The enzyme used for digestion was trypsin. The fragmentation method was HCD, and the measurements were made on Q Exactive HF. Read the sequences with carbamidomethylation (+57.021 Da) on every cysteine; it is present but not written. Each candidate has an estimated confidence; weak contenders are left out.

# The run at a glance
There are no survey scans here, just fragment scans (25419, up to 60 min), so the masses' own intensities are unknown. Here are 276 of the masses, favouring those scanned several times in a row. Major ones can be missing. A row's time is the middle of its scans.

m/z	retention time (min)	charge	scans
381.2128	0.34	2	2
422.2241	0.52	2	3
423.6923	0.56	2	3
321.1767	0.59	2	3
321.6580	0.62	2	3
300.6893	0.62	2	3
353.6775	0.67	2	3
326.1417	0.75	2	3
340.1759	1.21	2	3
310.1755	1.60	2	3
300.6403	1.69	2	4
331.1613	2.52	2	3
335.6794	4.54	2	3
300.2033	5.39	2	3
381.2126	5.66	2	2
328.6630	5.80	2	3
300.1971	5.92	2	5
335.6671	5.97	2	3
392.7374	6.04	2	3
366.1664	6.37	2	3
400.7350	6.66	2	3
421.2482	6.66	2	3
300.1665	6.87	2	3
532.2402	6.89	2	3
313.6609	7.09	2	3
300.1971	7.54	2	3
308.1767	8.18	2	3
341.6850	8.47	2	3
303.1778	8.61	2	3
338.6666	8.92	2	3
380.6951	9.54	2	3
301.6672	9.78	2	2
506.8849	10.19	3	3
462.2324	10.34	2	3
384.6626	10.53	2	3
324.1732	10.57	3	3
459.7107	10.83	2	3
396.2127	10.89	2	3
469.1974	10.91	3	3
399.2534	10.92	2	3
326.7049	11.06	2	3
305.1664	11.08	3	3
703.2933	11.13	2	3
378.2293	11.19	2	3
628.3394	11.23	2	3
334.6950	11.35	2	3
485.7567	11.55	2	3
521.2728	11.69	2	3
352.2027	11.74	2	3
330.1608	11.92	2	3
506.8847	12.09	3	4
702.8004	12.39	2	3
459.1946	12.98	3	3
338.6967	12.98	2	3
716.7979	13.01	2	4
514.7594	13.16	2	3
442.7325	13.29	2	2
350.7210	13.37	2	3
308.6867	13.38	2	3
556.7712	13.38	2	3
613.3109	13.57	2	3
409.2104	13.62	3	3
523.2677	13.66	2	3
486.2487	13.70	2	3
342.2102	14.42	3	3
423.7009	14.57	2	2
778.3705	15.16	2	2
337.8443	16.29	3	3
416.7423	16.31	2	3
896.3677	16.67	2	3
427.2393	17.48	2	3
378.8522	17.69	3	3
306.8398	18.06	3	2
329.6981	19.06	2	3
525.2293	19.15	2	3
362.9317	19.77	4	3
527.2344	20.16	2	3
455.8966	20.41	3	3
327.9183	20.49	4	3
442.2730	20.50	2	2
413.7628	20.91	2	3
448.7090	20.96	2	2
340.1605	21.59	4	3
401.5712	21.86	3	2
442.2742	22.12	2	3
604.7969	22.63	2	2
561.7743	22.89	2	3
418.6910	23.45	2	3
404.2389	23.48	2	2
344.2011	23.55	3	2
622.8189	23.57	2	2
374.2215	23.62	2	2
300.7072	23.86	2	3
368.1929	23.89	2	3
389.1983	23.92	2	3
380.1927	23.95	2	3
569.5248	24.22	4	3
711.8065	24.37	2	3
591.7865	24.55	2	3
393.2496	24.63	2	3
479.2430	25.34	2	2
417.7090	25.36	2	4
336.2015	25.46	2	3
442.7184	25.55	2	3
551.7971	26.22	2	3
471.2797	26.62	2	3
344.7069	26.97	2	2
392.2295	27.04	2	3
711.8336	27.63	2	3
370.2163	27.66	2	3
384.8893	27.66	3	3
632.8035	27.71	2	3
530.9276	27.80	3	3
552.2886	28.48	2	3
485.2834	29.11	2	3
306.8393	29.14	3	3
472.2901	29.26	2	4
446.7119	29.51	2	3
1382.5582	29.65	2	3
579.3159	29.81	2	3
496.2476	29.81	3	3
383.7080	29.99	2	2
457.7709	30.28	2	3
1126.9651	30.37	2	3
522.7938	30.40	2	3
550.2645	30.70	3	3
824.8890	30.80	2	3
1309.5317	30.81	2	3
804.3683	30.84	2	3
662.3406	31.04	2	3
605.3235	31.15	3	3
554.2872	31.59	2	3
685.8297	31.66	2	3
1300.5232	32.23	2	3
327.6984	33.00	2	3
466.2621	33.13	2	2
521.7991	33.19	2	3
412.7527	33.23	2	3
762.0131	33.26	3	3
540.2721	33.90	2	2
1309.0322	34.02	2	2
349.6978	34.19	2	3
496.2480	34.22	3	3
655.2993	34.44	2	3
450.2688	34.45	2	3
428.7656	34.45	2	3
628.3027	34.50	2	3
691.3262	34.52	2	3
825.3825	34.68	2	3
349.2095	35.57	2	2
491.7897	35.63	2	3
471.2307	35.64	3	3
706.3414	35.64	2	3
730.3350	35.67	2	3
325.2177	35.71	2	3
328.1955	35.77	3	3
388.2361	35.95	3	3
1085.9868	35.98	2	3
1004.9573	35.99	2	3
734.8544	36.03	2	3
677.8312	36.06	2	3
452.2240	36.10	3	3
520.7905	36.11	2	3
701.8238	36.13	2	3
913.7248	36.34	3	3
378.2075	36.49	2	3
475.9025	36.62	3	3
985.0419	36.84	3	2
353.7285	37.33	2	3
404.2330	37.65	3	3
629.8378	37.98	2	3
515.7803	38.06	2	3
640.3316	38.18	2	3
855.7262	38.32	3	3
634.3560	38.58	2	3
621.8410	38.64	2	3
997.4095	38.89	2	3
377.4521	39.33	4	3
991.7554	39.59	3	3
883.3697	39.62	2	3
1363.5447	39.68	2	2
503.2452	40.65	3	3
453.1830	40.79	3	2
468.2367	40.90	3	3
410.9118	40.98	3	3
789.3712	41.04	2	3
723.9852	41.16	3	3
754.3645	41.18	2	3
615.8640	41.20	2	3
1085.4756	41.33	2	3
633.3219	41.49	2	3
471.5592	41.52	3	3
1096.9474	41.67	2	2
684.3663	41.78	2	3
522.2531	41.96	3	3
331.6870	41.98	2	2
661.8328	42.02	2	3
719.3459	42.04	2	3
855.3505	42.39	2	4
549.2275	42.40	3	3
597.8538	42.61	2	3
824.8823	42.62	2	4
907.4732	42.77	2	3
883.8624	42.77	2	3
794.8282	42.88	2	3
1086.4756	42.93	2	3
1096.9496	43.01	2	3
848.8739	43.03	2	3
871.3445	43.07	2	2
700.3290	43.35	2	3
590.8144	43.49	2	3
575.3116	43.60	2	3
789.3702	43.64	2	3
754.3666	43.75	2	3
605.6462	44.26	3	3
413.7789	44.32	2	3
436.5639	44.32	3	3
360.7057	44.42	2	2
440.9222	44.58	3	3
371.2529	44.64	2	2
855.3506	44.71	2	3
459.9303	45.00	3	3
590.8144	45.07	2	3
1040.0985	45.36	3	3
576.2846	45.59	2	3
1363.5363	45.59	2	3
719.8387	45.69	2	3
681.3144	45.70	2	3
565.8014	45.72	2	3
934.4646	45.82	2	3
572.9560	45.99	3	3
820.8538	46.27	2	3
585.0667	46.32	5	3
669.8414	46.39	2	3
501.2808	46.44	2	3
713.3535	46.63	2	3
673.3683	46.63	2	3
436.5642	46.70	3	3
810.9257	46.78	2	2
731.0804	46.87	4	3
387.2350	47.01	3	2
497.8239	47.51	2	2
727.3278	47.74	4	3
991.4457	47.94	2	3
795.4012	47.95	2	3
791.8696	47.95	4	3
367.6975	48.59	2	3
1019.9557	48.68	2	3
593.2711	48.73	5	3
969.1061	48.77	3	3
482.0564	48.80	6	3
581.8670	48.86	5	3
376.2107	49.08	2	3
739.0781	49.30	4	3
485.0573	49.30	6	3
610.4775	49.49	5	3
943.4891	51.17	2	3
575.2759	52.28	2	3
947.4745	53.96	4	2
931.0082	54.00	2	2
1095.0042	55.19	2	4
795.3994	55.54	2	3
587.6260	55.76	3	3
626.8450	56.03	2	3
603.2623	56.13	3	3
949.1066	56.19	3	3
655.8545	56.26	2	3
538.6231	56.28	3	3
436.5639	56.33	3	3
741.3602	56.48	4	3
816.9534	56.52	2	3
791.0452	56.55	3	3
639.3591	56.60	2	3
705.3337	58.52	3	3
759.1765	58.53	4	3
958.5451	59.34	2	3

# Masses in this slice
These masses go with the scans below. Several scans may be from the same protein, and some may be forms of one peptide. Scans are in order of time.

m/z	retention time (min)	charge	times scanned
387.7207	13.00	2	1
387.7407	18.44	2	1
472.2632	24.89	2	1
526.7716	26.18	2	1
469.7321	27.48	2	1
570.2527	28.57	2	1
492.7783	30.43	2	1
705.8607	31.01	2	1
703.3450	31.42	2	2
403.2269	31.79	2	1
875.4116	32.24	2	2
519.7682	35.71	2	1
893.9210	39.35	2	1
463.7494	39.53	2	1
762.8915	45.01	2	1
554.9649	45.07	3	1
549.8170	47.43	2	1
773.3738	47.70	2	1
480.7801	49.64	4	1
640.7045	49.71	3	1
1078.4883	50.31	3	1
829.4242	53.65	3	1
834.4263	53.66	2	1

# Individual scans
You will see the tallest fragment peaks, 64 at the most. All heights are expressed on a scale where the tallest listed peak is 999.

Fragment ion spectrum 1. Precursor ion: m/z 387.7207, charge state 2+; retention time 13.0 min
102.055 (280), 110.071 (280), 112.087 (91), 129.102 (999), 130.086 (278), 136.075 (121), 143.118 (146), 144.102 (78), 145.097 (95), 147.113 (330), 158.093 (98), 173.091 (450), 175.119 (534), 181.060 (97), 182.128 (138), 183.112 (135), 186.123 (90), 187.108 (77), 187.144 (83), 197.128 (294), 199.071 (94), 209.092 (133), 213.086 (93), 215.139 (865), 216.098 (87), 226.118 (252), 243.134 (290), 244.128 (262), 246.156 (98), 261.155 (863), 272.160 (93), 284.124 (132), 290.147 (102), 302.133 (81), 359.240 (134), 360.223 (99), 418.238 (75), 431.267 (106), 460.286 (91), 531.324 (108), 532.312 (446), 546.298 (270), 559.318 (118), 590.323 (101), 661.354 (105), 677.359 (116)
Identified fragments:
mz,ion
147.113,y1 +K
261.155,y2 +N
360.223,y3 +V
431.267,y4 +A
532.312,y5 +T
661.354,y6 +E
243.134,b2 +IE
129.102,y1-18
130.086,y1-17
244.128,y2-17
215.139,a2
272.160,int(TAV)
284.124,int(ETA-18)
302.133,int(ETA)
102.055,immonium E
Leading candidate: IETAVNK [99%]

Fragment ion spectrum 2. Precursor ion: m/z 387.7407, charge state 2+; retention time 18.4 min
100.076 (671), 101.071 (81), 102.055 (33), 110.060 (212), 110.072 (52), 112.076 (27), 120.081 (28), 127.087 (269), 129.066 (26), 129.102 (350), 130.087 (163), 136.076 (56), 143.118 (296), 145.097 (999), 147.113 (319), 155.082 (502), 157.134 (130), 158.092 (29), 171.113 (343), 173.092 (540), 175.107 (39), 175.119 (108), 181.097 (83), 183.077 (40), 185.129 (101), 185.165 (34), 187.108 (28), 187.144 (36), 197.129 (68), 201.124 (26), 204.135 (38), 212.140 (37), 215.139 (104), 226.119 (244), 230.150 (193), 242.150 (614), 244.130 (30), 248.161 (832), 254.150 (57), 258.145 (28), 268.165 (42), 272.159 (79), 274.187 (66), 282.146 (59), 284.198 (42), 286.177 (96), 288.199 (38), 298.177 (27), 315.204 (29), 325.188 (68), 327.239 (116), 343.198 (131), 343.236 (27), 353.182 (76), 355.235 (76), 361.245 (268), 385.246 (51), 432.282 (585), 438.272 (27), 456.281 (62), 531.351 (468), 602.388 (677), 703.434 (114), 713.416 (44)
Identified fragments:
mz,ion
147.113,y1 +K
248.161,y2 +T
361.245,y3 +I
432.282,y4 +A
531.351,y5 +V
602.388,y6 +A
703.434,y7 +T
173.092,b2 +AT
244.130,b3 +A
343.198,b4 +V
129.102,y1-18
130.087,y1-17
230.150,y2-18
343.236,y3-18
155.082,b2-18
226.119,b3-18
325.188,b4-18
145.097,a2
315.204,a4
143.118,int(AV-28)
157.134,int(AI-28)
171.113,int(AV)
185.129,int(AI)
187.144,int(IT-28)
197.129,int(IT-18)
215.139,int(IT)
242.150,int(AVA)
254.150,int(TAV-18)
268.165,int(AIT-18)
272.159,int(TAV)
284.198,int(VAI)
286.177,int(AIT)
355.235,int(AVAI)
385.246,int(VAIT)
Leading candidate: ATAVAITK [99%]

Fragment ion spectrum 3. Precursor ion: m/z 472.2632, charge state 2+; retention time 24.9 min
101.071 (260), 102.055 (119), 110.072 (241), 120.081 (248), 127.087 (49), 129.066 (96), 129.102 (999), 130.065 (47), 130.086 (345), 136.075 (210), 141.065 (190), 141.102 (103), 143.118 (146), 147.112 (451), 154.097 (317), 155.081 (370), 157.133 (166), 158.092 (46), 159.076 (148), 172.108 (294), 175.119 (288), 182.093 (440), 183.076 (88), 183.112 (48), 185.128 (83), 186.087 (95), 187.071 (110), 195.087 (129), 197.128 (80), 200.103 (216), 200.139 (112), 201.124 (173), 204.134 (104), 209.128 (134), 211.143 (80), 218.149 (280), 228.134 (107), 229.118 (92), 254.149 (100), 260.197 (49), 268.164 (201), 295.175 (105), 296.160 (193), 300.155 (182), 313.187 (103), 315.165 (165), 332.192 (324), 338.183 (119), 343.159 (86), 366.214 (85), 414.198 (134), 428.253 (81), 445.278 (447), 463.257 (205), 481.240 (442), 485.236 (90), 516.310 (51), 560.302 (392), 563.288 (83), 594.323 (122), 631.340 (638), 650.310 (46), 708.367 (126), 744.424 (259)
Identified fragments:
mz,ion
147.112,y1 +K
218.149,y2 +A
332.192,y3 +N
445.278,y4 +I
560.302,y5 +D
631.340,y6 +A
744.424,y7 +I
200.103,b2 +QA
313.187,b3 +I
129.102,y1-18
130.086,y1-17
200.139,y2-18
201.124,y2-17
315.165,y3-17
428.253,y4-17
182.093,b2-18
183.076,b2-17
295.175,b3-18
296.160,b3-17
366.214,b4-18
481.240,b5-18
594.323,b6-18
708.367,b7-18
101.071,a1
172.108,a2
463.257,prec-18^2+
157.133,int(AI-28)
158.092,int(NA-28)
159.076,int(AD-28)
185.128,int(AI)
186.087,int(NA)
187.071,int(AD)
228.134,int(IN)
229.118,int(DI)
300.155,int(IAD)
343.159,int(DIN)
414.198,int(ADIN)
Leading candidate: QAIADINAK [99%]

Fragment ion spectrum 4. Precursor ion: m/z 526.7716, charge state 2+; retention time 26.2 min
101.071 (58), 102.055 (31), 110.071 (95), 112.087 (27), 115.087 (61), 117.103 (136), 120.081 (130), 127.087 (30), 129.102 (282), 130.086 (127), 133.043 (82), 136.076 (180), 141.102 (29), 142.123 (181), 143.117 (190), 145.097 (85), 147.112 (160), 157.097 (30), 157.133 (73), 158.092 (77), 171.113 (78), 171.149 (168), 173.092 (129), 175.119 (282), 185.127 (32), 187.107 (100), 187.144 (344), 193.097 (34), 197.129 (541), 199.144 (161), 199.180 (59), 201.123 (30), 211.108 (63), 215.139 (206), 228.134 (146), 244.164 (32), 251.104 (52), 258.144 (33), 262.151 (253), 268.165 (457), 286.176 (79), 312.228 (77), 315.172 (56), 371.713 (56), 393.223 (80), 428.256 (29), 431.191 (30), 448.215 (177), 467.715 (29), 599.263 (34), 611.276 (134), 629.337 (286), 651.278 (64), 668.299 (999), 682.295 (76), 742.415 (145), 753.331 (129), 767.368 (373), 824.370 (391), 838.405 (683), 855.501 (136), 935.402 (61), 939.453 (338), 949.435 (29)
Identified fragments:
mz,ion
175.119,y1 +R
262.151,y2 +S
448.215,y4 +GE
611.276,y5 +Y
668.299,y6 +G
767.368,y7 +V
838.405,y8 +A
939.453,y9 +T
215.139,b2 +IT
286.176,b3 +A
158.092,y1-17
431.191,y4-17
651.278,y6-17
197.129,b2-18
268.165,b3-18
187.144,a2
129.102,int(VG-28)
143.117,int(AV-28)
145.097,int(TA-28)
157.097,int(VG)
171.113,int(AV)
173.092,int(TA)
228.134,int(AVG)
102.055,immonium E
112.087,immonium R-17
136.076,immonium Y
Leading candidate: ITAVGYGESR [99%]

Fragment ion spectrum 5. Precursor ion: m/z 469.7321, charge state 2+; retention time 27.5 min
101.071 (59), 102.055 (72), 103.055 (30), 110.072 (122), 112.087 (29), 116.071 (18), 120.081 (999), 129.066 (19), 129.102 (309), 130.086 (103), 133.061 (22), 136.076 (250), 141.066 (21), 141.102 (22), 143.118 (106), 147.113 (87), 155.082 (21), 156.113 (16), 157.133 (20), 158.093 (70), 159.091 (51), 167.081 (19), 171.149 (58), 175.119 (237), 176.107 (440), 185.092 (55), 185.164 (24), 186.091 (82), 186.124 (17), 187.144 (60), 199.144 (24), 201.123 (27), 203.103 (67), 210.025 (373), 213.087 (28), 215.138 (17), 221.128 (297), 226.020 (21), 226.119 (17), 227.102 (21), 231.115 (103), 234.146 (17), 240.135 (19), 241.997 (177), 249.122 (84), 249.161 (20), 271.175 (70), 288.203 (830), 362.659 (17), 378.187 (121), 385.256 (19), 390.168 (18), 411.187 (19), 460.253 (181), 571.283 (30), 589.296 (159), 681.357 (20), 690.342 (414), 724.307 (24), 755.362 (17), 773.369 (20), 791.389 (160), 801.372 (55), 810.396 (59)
Identified fragments:
mz,ion
175.119,y1 +R
288.203,y2 +L
460.253,y4 +GD
589.296,y5 +E
690.342,y6 +T
791.389,y7 +T
249.122,b2 +FT
158.093,y1-17
271.175,y2-17
571.283,y5-18
231.115,b2-18
221.128,a2
185.092,int(TT-18)
203.103,int(TT)
102.055,immonium E
112.087,immonium R-17
120.081,immonium F
Leading candidate: FTTEGDLR [99%]

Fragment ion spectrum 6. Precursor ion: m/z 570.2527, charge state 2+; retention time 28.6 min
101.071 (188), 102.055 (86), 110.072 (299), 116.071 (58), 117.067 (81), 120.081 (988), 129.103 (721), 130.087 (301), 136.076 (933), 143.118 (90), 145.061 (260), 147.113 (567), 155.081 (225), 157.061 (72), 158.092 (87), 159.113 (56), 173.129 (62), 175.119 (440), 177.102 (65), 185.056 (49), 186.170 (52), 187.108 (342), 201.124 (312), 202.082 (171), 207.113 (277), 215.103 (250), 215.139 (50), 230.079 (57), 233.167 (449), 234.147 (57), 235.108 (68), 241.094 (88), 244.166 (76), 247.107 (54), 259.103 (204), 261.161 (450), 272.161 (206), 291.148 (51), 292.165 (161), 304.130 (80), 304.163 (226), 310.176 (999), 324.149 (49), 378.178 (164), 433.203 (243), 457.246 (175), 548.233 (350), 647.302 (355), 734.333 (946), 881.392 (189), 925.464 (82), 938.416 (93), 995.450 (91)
Identified fragments:
mz,ion
175.119,y1 +R
304.163,y2 +E
433.203,y3 +E
548.233,y4 +D
647.302,y5 +V
324.149,y5^2+
734.333,y6 +S
881.392,y7 +F
938.416,y8 +G
995.450,y9 +G
145.061,b2 +SG
202.082,b3 +G
259.103,b4 +G
158.092,y1-17
241.094,b4-18
117.067,a2
102.055,immonium E
120.081,immonium F
Leading candidate: SGGGFSVDEER [99%]

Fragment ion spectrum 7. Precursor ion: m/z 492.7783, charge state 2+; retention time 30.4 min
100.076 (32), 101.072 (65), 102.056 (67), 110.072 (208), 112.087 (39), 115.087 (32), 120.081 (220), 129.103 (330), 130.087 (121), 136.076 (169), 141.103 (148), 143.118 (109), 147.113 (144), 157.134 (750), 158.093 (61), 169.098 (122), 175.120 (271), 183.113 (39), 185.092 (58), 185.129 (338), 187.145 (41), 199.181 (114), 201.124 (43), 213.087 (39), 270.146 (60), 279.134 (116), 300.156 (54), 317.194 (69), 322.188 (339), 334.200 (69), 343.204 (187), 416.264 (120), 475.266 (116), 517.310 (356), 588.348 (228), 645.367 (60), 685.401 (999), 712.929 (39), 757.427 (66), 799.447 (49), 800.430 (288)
Identified fragments:
mz,ion
175.120,y1 +R
317.194,y3 +AA
416.264,y4 +V
517.310,y5 +T
588.348,y6 +A
685.401,y7 +P
343.204,y7^2+
800.430,y8 +D
185.129,b2 +AL
300.156,b3 +D
158.093,y1-17
334.200,y7-18^2+
157.134,a2
141.103,int(PA-28)
169.098,int(PA)
183.113,int(TV-18)
185.092,int(DP-28)
201.124,int(TV)
213.087,int(DP)
270.146,int(PAT)
112.087,immonium R-17
Leading candidate: ALDPATVAAR [99%]

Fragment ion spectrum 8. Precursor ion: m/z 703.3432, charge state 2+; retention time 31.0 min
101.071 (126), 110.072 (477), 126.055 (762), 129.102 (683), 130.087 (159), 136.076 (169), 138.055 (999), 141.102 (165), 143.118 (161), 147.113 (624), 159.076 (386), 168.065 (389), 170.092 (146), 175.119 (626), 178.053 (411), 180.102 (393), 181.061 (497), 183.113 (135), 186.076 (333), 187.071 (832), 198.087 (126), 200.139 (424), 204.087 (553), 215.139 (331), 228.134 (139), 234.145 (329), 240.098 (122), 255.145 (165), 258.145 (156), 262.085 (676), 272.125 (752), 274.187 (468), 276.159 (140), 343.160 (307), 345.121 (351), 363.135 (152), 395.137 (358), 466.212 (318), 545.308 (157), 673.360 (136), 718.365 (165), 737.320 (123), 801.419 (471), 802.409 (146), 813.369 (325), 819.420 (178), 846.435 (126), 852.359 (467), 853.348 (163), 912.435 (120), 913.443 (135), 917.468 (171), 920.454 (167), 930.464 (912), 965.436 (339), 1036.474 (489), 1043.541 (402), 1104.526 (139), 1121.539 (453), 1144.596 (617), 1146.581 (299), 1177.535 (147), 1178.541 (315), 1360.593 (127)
Identified fragments:
mz,ion
175.119,y1 +R
274.187,y2 +V
545.308,y5 +AAE
673.360,y6 +Q
801.419,y7 +Q
930.464,y8 +E
1043.541,y9 +I
1144.596,y10 +T
262.085,b2 +NM[+15.9949]
363.135,b3 +T
913.443,y8-17
198.087,b2-64
345.121,b3-18
272.125,int(AAE)
101.071,immonium Q
Leading candidate: NM[+15.9949]TIEQQAAEVR [99%]

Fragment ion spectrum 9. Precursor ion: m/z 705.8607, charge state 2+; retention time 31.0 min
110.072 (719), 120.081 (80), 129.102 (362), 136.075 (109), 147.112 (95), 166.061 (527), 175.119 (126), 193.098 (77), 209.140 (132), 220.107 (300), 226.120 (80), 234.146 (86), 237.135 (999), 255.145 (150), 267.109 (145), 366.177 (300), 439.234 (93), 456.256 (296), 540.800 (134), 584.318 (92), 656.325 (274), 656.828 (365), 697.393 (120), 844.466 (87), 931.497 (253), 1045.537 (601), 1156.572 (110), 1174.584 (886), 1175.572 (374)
Identified fragments:
mz,ion
175.119,y1 +R
456.256,y4 +PSP
584.318,y5 +Q
697.393,y6 +L
844.466,y7 +F
931.497,y8 +S
1045.537,y9 +N
1174.584,y10 +E
656.325,y11^2+ +H
237.135,b2 +VH
366.177,b3 +E
255.145,y2-17
439.234,y4-17
1156.572,y10-18
209.140,a2
226.120,int(QP)
267.109,int(HE)
110.072,immonium H
120.081,immonium F
656.828,y11^2+ iso1
Leading candidate: VHENSFLQPSPR [99%]

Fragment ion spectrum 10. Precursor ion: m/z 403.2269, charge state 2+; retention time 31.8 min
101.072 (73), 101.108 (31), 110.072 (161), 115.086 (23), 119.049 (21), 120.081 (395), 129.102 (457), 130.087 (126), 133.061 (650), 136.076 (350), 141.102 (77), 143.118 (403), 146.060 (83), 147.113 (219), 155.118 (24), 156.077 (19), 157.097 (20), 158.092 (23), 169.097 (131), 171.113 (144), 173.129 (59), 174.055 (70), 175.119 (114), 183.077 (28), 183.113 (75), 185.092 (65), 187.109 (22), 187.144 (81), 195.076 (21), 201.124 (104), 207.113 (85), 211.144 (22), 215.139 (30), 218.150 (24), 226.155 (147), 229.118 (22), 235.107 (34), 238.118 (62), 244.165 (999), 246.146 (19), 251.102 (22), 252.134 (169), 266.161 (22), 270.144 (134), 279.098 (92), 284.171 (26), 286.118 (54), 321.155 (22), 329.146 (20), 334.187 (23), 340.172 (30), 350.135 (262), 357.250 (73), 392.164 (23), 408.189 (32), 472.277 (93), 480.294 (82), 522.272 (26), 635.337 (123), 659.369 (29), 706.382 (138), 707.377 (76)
Identified fragments:
mz,ion
147.113,y1 +K
244.165,y2 +P
357.250,y3 +I
472.277,y4 +D
635.337,y5 +Y
706.382,y6 +A
171.113,b2 +VA
129.102,y1-18
130.087,y1-17
226.155,y2-18
143.118,a2
350.135,int(AYD)
101.108,immonium K
136.076,immonium Y
Leading candidate: VAYDIPK [99%]

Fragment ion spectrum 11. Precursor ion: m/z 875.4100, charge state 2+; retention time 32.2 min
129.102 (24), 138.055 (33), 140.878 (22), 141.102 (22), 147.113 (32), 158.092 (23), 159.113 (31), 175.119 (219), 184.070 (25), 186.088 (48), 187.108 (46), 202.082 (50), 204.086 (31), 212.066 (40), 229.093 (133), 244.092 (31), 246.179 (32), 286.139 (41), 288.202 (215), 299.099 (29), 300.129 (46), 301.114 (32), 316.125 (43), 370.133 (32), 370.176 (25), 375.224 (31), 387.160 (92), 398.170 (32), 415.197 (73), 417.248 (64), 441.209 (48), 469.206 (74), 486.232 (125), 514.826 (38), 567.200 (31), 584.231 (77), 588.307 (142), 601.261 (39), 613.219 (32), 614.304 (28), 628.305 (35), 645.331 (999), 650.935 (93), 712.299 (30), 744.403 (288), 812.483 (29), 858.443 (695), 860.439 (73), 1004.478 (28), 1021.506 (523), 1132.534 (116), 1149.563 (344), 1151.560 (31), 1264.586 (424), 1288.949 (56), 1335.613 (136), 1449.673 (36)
Identified fragments:
mz,ion
175.119,y1 +R
288.202,y2 +I
417.248,y3 +E
588.307,y5 +GN
645.331,y6 +G
744.403,y7 +V
858.443,y8 +N
1021.506,y9 +Y
1149.563,y10 +Q
1264.586,y11 +D
1335.613,y12 +A
1449.673,y13 +N
187.108,b2 +VS
415.197,b4 +NN
486.232,b5 +A
601.261,b6 +D
158.092,y1-17
628.305,y6-17
1004.478,y9-17
1132.534,y10-17
398.170,b4-17
469.206,b5-17
584.231,b6-17
712.299,b7-17
159.113,a2
184.070,int(SN-18)
186.088,int(NA)
202.082,int(SN)
229.093,int(NN)
244.092,int(DQ)
300.129,int(NNA)
301.114,int(NAD)
316.125,int(SNN)
387.160,int(SNNA)
Leading candidate: VSNNADQYNVGGNEIR [99%]

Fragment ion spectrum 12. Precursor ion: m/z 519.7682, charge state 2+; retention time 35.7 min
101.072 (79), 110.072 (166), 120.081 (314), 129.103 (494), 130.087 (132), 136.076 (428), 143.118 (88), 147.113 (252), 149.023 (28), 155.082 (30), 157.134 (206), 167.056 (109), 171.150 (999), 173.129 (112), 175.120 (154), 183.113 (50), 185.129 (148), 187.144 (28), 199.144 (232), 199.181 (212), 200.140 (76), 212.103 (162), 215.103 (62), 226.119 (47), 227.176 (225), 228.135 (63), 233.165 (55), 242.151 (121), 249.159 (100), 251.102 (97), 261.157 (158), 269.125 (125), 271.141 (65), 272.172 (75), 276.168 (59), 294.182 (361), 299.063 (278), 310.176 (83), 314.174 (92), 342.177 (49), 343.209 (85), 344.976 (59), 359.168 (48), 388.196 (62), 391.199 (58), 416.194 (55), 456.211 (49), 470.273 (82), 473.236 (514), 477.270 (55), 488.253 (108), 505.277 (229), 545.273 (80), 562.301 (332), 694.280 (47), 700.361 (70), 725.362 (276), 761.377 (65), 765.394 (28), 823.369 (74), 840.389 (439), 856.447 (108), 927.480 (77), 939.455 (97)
Identified fragments:
mz,ion
147.113,y1 +K
294.182,y2 +F
505.277,y4 +PN
562.301,y5 +G
725.362,y6 +Y
840.389,y7 +D
939.455,y8 +V
199.144,b2 +VV
314.174,b3 +D
129.103,y1-18
130.087,y1-17
276.168,y2-18
391.199,y3-17
488.253,y4-17
545.273,y5-17
823.369,y7-17
171.150,a2
155.082,int(GP)
212.103,int(PN)
215.103,int(VD)
269.125,int(GPN)
416.194,int(GPNF)
120.081,immonium F
136.076,immonium Y
Leading candidate: VVDYGPNFK [99%]

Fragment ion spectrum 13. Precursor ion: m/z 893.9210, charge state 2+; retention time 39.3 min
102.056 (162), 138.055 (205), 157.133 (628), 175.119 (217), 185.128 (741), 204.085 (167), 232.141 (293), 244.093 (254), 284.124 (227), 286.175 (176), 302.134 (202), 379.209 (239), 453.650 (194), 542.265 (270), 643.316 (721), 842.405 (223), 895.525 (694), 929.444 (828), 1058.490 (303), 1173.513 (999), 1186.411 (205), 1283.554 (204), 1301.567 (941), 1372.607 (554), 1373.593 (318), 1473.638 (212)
Identified fragments:
mz,ion
175.119,y1 +R
232.141,y2 +G
379.209,y3 +F
542.265,y4 +Y
643.316,y5 +T
842.405,y7 +QA
929.444,y8 +S
1058.490,y9 +E
1173.513,y10 +D
1301.567,y11 +Q
1372.607,y12 +A
1473.638,y13 +T
185.128,b2 +LA
1283.554,y11-18
157.133,a2
286.175,a3
244.093,int(QD)
284.124,int(AET-18)
302.134,int(AET)
102.056,immonium E
Leading candidate: LAETAQDESQATYFGR [90%]

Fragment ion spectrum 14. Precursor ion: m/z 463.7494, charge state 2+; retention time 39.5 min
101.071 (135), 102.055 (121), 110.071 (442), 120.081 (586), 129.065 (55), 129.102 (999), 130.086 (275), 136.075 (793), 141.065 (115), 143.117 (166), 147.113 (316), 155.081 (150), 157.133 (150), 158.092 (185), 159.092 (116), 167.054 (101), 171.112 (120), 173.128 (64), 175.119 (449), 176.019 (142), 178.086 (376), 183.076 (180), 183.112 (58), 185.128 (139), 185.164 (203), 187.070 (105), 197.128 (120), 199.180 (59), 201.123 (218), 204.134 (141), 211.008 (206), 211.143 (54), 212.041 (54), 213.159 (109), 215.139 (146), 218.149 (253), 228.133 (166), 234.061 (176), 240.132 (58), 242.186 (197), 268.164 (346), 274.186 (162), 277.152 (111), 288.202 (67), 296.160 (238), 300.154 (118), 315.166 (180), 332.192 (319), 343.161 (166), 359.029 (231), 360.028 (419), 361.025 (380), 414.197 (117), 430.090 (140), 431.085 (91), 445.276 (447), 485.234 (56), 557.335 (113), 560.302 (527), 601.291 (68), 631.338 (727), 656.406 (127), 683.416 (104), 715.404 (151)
Compared with scan 3, this peptide measures about 17.03 Da lighter. Shared peaks include that scan's y1, y2, y3, y4, y5 and y6. Moved by the same mass: scan 3's b2 to 183.076, b3 to 296.160.
Identified fragments:
mz,ion
147.113,y1 +K
218.149,y2 +A
332.192,y3 +N
445.276,y4 +I
560.302,y5 +D
631.338,y6 +A
183.076,b2 +[-17.0265]-QA
296.160,b3 +I
129.102,y1-18
130.086,y1-17
201.123,y2-17
315.166,y3-17
155.081,a2
268.164,a3
300.154,int(IAD)
343.161,int(DIN)
414.197,int(ADIN)
101.071,immonium Q
Leading candidate: [-17.0265]-QAIADINAK [99%]

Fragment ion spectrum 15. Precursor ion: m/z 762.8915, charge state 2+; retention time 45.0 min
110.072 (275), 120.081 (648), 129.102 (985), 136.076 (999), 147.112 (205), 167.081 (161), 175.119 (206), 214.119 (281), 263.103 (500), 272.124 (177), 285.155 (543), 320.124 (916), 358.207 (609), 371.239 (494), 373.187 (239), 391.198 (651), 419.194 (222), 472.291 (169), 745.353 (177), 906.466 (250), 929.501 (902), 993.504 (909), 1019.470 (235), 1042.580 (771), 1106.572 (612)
Identified fragments:
mz,ion
175.119,y1 +R
371.239,y3 +PV
472.291,y4 +T
906.466,y8
993.504,y9 +S
1106.572,y10 +I
263.103,b2 +FD
320.124,b3 +G
419.194,b4 +V
929.501,y9-64
391.198,a4
272.124,int(DGV)
120.081,immonium F
Leading candidate: FDGVISSM[+15.9949]TVTPVR [99%]

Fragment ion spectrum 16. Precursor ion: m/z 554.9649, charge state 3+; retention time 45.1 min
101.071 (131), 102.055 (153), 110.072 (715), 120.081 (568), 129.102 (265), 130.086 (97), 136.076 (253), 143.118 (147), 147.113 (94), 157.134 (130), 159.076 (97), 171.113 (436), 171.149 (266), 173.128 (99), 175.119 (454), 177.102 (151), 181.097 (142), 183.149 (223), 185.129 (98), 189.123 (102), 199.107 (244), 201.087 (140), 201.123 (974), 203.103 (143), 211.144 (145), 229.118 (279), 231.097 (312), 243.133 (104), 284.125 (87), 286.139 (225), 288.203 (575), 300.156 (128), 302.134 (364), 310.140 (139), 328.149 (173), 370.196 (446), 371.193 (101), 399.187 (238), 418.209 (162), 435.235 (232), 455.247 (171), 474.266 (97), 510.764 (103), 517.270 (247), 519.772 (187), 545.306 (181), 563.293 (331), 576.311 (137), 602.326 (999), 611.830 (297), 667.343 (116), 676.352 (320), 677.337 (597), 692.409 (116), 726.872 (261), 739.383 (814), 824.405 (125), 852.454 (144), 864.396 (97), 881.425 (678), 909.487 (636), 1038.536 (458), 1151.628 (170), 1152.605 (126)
Identified fragments:
mz,ion
175.119,y1 +R
288.203,y2 +L
474.266,y4 +GE
545.306,y5 +A
602.326,y6 +G
739.383,y7 +H
370.196,y7^2+
909.487,y9 +GI
455.247,y9^2+
1038.536,y10 +E
519.772,y10^2+
1151.628,y11 +I
576.311,y11^2+
611.830,y12^2+ +A
676.352,y13^2+ +E
726.872,y14^2+ +T
517.270,y15^3+ +P
211.144,b2 +IP
510.764,y10-18^2+
667.343,y13-18^2+
183.149,a2
143.118,int(GI-28)
157.134,int(AI-28)
171.113,int(GI)
181.097,int(PT-18)
185.129,int(AI)
199.107,int(PT)
201.087,int(EA)
203.103,int(TE-28)
231.097,int(TE)
243.133,int(IE)
284.125,int(TEA-18)
300.156,int(IEG)
302.134,int(TEA)
310.140,int(PTE-18)
328.149,int(PTE)
371.193,int(AIEG)
399.187,int(PTEA)
102.055,immonium E
110.072,immonium H
Leading candidate: IPTEAIEGIHGAGELR [99%]

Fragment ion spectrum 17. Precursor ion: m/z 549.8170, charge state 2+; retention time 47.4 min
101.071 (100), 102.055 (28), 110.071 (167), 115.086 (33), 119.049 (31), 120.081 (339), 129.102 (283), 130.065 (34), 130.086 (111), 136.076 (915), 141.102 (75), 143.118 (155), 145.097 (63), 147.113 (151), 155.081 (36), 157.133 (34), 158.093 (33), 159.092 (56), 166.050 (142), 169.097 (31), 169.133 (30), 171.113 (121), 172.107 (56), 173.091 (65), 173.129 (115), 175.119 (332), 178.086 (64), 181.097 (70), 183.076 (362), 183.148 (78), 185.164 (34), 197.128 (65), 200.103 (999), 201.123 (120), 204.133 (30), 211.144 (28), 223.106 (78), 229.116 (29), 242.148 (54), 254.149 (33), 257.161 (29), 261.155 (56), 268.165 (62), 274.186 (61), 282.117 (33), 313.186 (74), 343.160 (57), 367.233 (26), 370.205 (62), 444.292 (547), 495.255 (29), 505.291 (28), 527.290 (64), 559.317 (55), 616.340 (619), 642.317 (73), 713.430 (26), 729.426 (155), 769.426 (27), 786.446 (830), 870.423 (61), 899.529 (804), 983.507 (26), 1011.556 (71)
Identified fragments:
mz,ion
175.119,y1 +R
274.186,y2 +V
444.292,y4 +GL
559.317,y5 +D
616.340,y6 +G
729.426,y7 +I
786.446,y8 +G
899.529,y9 +L
200.103,b2 +AQ
313.186,b3 +L
370.205,b4 +G
158.093,y1-17
257.161,y2-17
769.426,y8-17
505.291,y10-18^2+
183.076,b2-17
172.107,a2
143.118,int(LG-28)
171.113,int(LG)
242.148,int(QL)
343.160,int(GIGD)
101.071,immonium Q
Leading candidate: AQLGIGDGLVR [99%]

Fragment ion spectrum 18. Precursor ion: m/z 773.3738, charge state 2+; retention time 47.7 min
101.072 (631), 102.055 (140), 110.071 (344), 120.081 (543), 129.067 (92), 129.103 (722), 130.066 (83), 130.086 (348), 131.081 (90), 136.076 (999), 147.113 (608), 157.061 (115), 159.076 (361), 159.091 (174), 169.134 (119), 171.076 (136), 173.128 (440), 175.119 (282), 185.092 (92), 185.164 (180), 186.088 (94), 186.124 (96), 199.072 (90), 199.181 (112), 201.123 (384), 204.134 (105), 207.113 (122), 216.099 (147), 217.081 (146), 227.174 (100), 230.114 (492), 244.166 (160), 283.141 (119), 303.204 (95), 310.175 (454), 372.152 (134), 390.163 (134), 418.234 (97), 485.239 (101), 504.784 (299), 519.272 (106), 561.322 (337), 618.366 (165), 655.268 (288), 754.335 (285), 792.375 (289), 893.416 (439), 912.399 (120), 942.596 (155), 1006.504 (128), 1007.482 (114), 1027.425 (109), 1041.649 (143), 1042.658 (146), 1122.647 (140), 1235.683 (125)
Identified fragments:
mz,ion
147.113,y1 +K
204.134,y2 +G
303.204,y3 +V
418.234,y4 +D
519.272,y5 +T
792.375,y8 +GTD
893.416,y9 +T
1006.504,y10 +I
159.076,b2 +SA
230.114,b3 +A
129.103,y1-18
130.086,y1-17
186.124,y2-18
131.081,a2
120.081,immonium F
136.076,immonium Y
Leading candidate: SAAYFITGTDTDVGK [99%]

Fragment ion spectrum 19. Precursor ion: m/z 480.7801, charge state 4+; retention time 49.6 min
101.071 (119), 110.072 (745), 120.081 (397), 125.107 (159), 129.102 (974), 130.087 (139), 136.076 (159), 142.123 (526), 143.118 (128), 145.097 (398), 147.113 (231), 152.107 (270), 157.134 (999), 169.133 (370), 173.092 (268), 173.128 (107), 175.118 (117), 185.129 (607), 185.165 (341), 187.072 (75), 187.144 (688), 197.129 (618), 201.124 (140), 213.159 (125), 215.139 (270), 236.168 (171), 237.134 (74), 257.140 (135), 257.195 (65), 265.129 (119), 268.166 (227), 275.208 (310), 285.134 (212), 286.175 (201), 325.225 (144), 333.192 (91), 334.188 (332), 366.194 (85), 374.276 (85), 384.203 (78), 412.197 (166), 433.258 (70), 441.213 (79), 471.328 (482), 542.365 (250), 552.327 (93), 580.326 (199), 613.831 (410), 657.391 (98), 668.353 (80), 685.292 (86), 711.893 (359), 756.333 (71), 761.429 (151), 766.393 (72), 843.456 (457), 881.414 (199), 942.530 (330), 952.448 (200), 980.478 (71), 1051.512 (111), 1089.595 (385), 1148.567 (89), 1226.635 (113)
Identified fragments:
mz,ion
147.113,y1 +K
275.208,y2 +K
374.276,y3 +V
471.328,y4 +P
236.168,y4^2+
542.365,y5 +A
657.391,y6 +D
843.456,y8 +GE
942.530,y9 +V
1089.595,y10 +F
613.831,y11^2+ +H
711.893,y13^2+ +PV
761.429,y14^2+ +V
215.139,b2 +LT
286.175,b3 +A
129.102,y1-18
130.087,y1-17
257.195,y2-18
197.129,b2-18
268.166,b3-18
187.144,a2
145.097,int(TA-28)
157.134,int(AI-28)
173.092,int(TA)
185.129,int(AI)
185.165,int(IV-28)
187.072,int(GE)
213.159,int(IV)
237.134,int(VH)
257.140,int(HF-28)
285.134,int(HF)
325.225,int(PVK)
334.188,int(PVH)
384.203,int(VHF)
433.258,int(VPVH)
580.326,int(PVHFV)
110.072,immonium H
120.081,immonium F
Leading candidate: LTAIVPVHFVGEDAPVKK [99%]

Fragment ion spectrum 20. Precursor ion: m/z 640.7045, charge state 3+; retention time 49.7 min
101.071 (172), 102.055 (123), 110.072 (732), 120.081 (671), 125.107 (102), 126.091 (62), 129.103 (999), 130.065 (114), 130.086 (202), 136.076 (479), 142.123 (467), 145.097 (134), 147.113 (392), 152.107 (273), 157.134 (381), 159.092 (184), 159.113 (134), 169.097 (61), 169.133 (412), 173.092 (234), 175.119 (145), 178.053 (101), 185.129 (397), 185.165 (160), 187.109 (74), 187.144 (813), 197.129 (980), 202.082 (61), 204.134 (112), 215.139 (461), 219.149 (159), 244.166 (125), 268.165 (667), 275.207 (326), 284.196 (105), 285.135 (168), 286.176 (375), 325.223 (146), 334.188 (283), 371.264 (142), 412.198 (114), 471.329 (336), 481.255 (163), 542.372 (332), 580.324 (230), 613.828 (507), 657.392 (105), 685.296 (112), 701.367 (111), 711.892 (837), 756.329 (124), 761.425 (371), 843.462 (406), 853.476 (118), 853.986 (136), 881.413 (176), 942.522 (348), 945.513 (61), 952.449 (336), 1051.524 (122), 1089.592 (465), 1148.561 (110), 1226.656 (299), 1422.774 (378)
The same neutral mass as scan 19, in a different charge state and at about the same time. Shared peaks include scan 19's y4, y6, y8, y9, y10, y11^2+, y13^2+ and y14^2+.
Identified fragments:
mz,ion
147.113,y1 +K
275.207,y2 +K
471.329,y4 +PV
657.392,y6 +DA
843.462,y8 +GE
942.522,y9 +V
1089.592,y10 +F
1226.656,y11 +H
613.828,y11^2+
1422.774,y13 +PV
711.892,y13^2+
761.425,y14^2+ +V
215.139,b2 +LT
286.176,b3 +A
129.103,y1-18
130.086,y1-17
197.129,b2-18
268.165,b3-18
187.144,a2
145.097,int(TA-28)
157.134,int(AI-28)
169.097,int(AP)
173.092,int(TA)
185.129,int(AI)
284.196,int(AIV)
285.135,int(HF)
325.223,int(PVK)
334.188,int(PVH)
481.255,int(PVHF)
580.324,int(PVHFV)
102.055,immonium E
110.072,immonium H
120.081,immonium F
Leading candidate: LTAIVPVHFVGEDAPVKK [99%]

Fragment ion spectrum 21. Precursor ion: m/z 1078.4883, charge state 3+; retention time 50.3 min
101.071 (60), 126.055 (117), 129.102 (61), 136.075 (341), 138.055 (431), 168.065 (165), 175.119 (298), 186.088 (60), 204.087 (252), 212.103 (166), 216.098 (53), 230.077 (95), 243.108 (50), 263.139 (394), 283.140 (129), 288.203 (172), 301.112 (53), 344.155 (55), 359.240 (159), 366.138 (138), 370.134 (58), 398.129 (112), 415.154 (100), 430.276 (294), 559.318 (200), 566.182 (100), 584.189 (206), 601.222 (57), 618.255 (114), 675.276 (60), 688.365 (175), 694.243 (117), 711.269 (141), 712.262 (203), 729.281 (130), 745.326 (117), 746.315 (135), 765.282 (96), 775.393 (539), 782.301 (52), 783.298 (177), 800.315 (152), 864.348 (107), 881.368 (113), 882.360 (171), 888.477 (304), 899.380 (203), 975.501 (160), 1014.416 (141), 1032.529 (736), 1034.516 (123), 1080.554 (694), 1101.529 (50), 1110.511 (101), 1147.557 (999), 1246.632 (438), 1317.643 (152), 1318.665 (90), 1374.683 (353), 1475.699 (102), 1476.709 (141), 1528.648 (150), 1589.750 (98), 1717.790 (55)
Identified fragments:
mz,ion
175.119,y1 +R
288.203,y2 +L
359.240,y3 +A
430.276,y4 +A
559.318,y5 +E
688.365,y6 +E
775.393,y7 +S
888.477,y8 +L
975.501,y9 +S
1032.529,y10 +G
1147.557,y11 +D
1246.632,y12 +V
1317.643,y13 +A
1374.683,y14 +G
1589.750,y16 +NT
1110.511,y23^2+
230.077,b3 +GGD
415.154,b5 +NA
601.222,b7 +GE
729.281,b9 +GA
800.315,b10 +A
899.380,b11 +V
1014.416,b12 +D
1101.529,y23-18^2+
398.129,b5-17
584.189,b7-17
711.269,b9-18
712.262,b9-17
782.301,b10-18
783.298,b10-17
881.368,b11-18
882.360,b11-17
186.088,int(NA)
212.103,int(PN)
216.098,int(NT)
243.108,int(NAG)
283.140,int(PNA)
301.112,int(DNA)
344.155,int(GANT)
136.075,immonium Y
Leading candidate: GGDNAGEGAAVDPNAGYGANTGAVDGSLSEEAALR [99%]

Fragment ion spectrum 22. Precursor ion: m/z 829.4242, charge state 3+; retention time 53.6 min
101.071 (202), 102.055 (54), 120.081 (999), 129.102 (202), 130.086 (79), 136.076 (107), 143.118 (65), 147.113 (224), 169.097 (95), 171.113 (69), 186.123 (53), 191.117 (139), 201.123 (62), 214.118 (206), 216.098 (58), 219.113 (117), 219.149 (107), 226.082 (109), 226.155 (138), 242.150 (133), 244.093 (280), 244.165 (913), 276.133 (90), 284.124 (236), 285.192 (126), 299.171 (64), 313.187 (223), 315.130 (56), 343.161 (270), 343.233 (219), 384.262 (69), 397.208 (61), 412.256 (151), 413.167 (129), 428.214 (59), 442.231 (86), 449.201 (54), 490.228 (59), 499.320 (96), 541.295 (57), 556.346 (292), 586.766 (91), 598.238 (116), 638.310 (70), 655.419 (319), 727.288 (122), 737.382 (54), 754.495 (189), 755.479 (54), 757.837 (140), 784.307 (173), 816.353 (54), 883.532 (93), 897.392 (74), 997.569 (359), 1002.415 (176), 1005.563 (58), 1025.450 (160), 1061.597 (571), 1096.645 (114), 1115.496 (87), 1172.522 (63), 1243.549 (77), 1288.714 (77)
Identified fragments:
mz,ion
147.113,y1 +K
244.165,y2 +P
343.233,y3 +V
499.320,y5 +GV
556.346,y6 +G
655.419,y7 +V
754.495,y8 +V
883.532,y9 +E
997.569,y10 +N
1096.645,y11 +V
219.113,b2 +FA
816.353,b8
1002.415,b10 +EG
1115.496,b11 +L
1243.549,b12 +Q
129.102,y1-18
130.086,y1-17
226.155,y2-18
191.117,a2
143.118,int(GL-28)
169.097,int(AP)
171.113,int(GL)
186.123,int(VN-28)
214.118,int(VN)
216.098,int(NE-28)
226.082,int(NE-18)
242.150,int(LQ)
244.093,int(NE)
276.133,int(QF)
284.124,int(PAD)
299.171,int(GLQ)
313.187,int(VVGG)
315.130,int(EGQ)
343.161,int(VNE)
413.167,int(PADE)
428.214,int(QEGL)
442.231,int(VNEV)
490.228,int(FVNE)
101.071,immonium Q
102.055,immonium E
120.081,immonium F
Leading candidate: FAPADEGQEGLQFVNEVVGGVVPK [99%]

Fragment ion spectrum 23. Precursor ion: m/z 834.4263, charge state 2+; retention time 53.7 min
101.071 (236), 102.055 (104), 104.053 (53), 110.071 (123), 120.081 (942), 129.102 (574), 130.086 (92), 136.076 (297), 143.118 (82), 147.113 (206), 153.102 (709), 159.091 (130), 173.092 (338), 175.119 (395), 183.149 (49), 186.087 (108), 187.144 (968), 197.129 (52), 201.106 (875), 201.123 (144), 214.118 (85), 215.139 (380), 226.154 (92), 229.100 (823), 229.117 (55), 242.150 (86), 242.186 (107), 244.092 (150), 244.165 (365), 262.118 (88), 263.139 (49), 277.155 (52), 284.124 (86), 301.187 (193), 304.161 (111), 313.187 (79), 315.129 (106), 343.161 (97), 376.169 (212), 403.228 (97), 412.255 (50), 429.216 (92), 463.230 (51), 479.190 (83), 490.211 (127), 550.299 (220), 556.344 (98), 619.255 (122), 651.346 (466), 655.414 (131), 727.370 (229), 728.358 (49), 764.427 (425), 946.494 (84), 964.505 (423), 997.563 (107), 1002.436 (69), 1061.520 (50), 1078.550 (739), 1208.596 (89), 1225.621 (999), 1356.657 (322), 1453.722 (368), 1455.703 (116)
Identified fragments:
mz,ion
175.119,y1 +R
304.161,y2 +E
403.228,y3 +V
550.299,y4 +F
651.346,y5 +T
764.427,y6 +L
964.505,y8 +EA
1078.550,y9 +N
1225.621,y10 +F
1356.657,y11 +M
1453.722,y12 +P
727.370,y12^2+
215.139,b2 +TL
946.494,y8-18
1061.520,y9-17
1208.596,y10-17
197.129,b2-18
187.144,a2
201.106,int(PM-28)
201.123,int(VE-28)
229.100,int(PM)
229.117,int(VE)
244.092,int(NE)
262.118,int(FN)
315.129,int(NEA)
376.169,int(PMF)
490.211,int(PMFN)
619.255,int(PMFNE)
102.055,immonium E
104.053,immonium M
120.081,immonium F
Leading candidate: TLPMFNEALTFVER [99%]

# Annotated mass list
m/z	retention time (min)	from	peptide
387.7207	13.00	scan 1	IETAVNK
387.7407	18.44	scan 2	ATAVAITK
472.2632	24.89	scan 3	QAIADINAK
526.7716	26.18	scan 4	ITAVGYGESR
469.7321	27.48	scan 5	FTTEGDLR
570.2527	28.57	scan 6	SGGGFSVDEER
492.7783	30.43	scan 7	ALDPATVAAR
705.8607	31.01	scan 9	VHENSFLQPSPR
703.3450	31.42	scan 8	NM[+15.9949]TIEQQAAEVR
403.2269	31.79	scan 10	VAYDIPK
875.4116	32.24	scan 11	VSNNADQYNVGGNEIR
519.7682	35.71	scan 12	VVDYGPNFK
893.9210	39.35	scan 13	LAETAQDESQATYFGR
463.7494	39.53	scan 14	[-17.0265]-QAIADINAK
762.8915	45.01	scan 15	FDGVISSM[+15.9949]TVTPVR
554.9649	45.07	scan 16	IPTEAIEGIHGAGELR
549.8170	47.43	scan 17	AQLGIGDGLVR
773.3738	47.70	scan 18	SAAYFITGTDTDVGK
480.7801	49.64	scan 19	LTAIVPVHFVGEDAPVKK
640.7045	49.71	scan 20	LTAIVPVHFVGEDAPVKK
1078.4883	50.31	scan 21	GGDNAGEGAAVDPNAGYGANTGAVDGSLSEEAALR
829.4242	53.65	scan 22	FAPADEGQEGLQFVNEVVGGVVPK
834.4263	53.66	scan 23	TLPMFNEALTFVER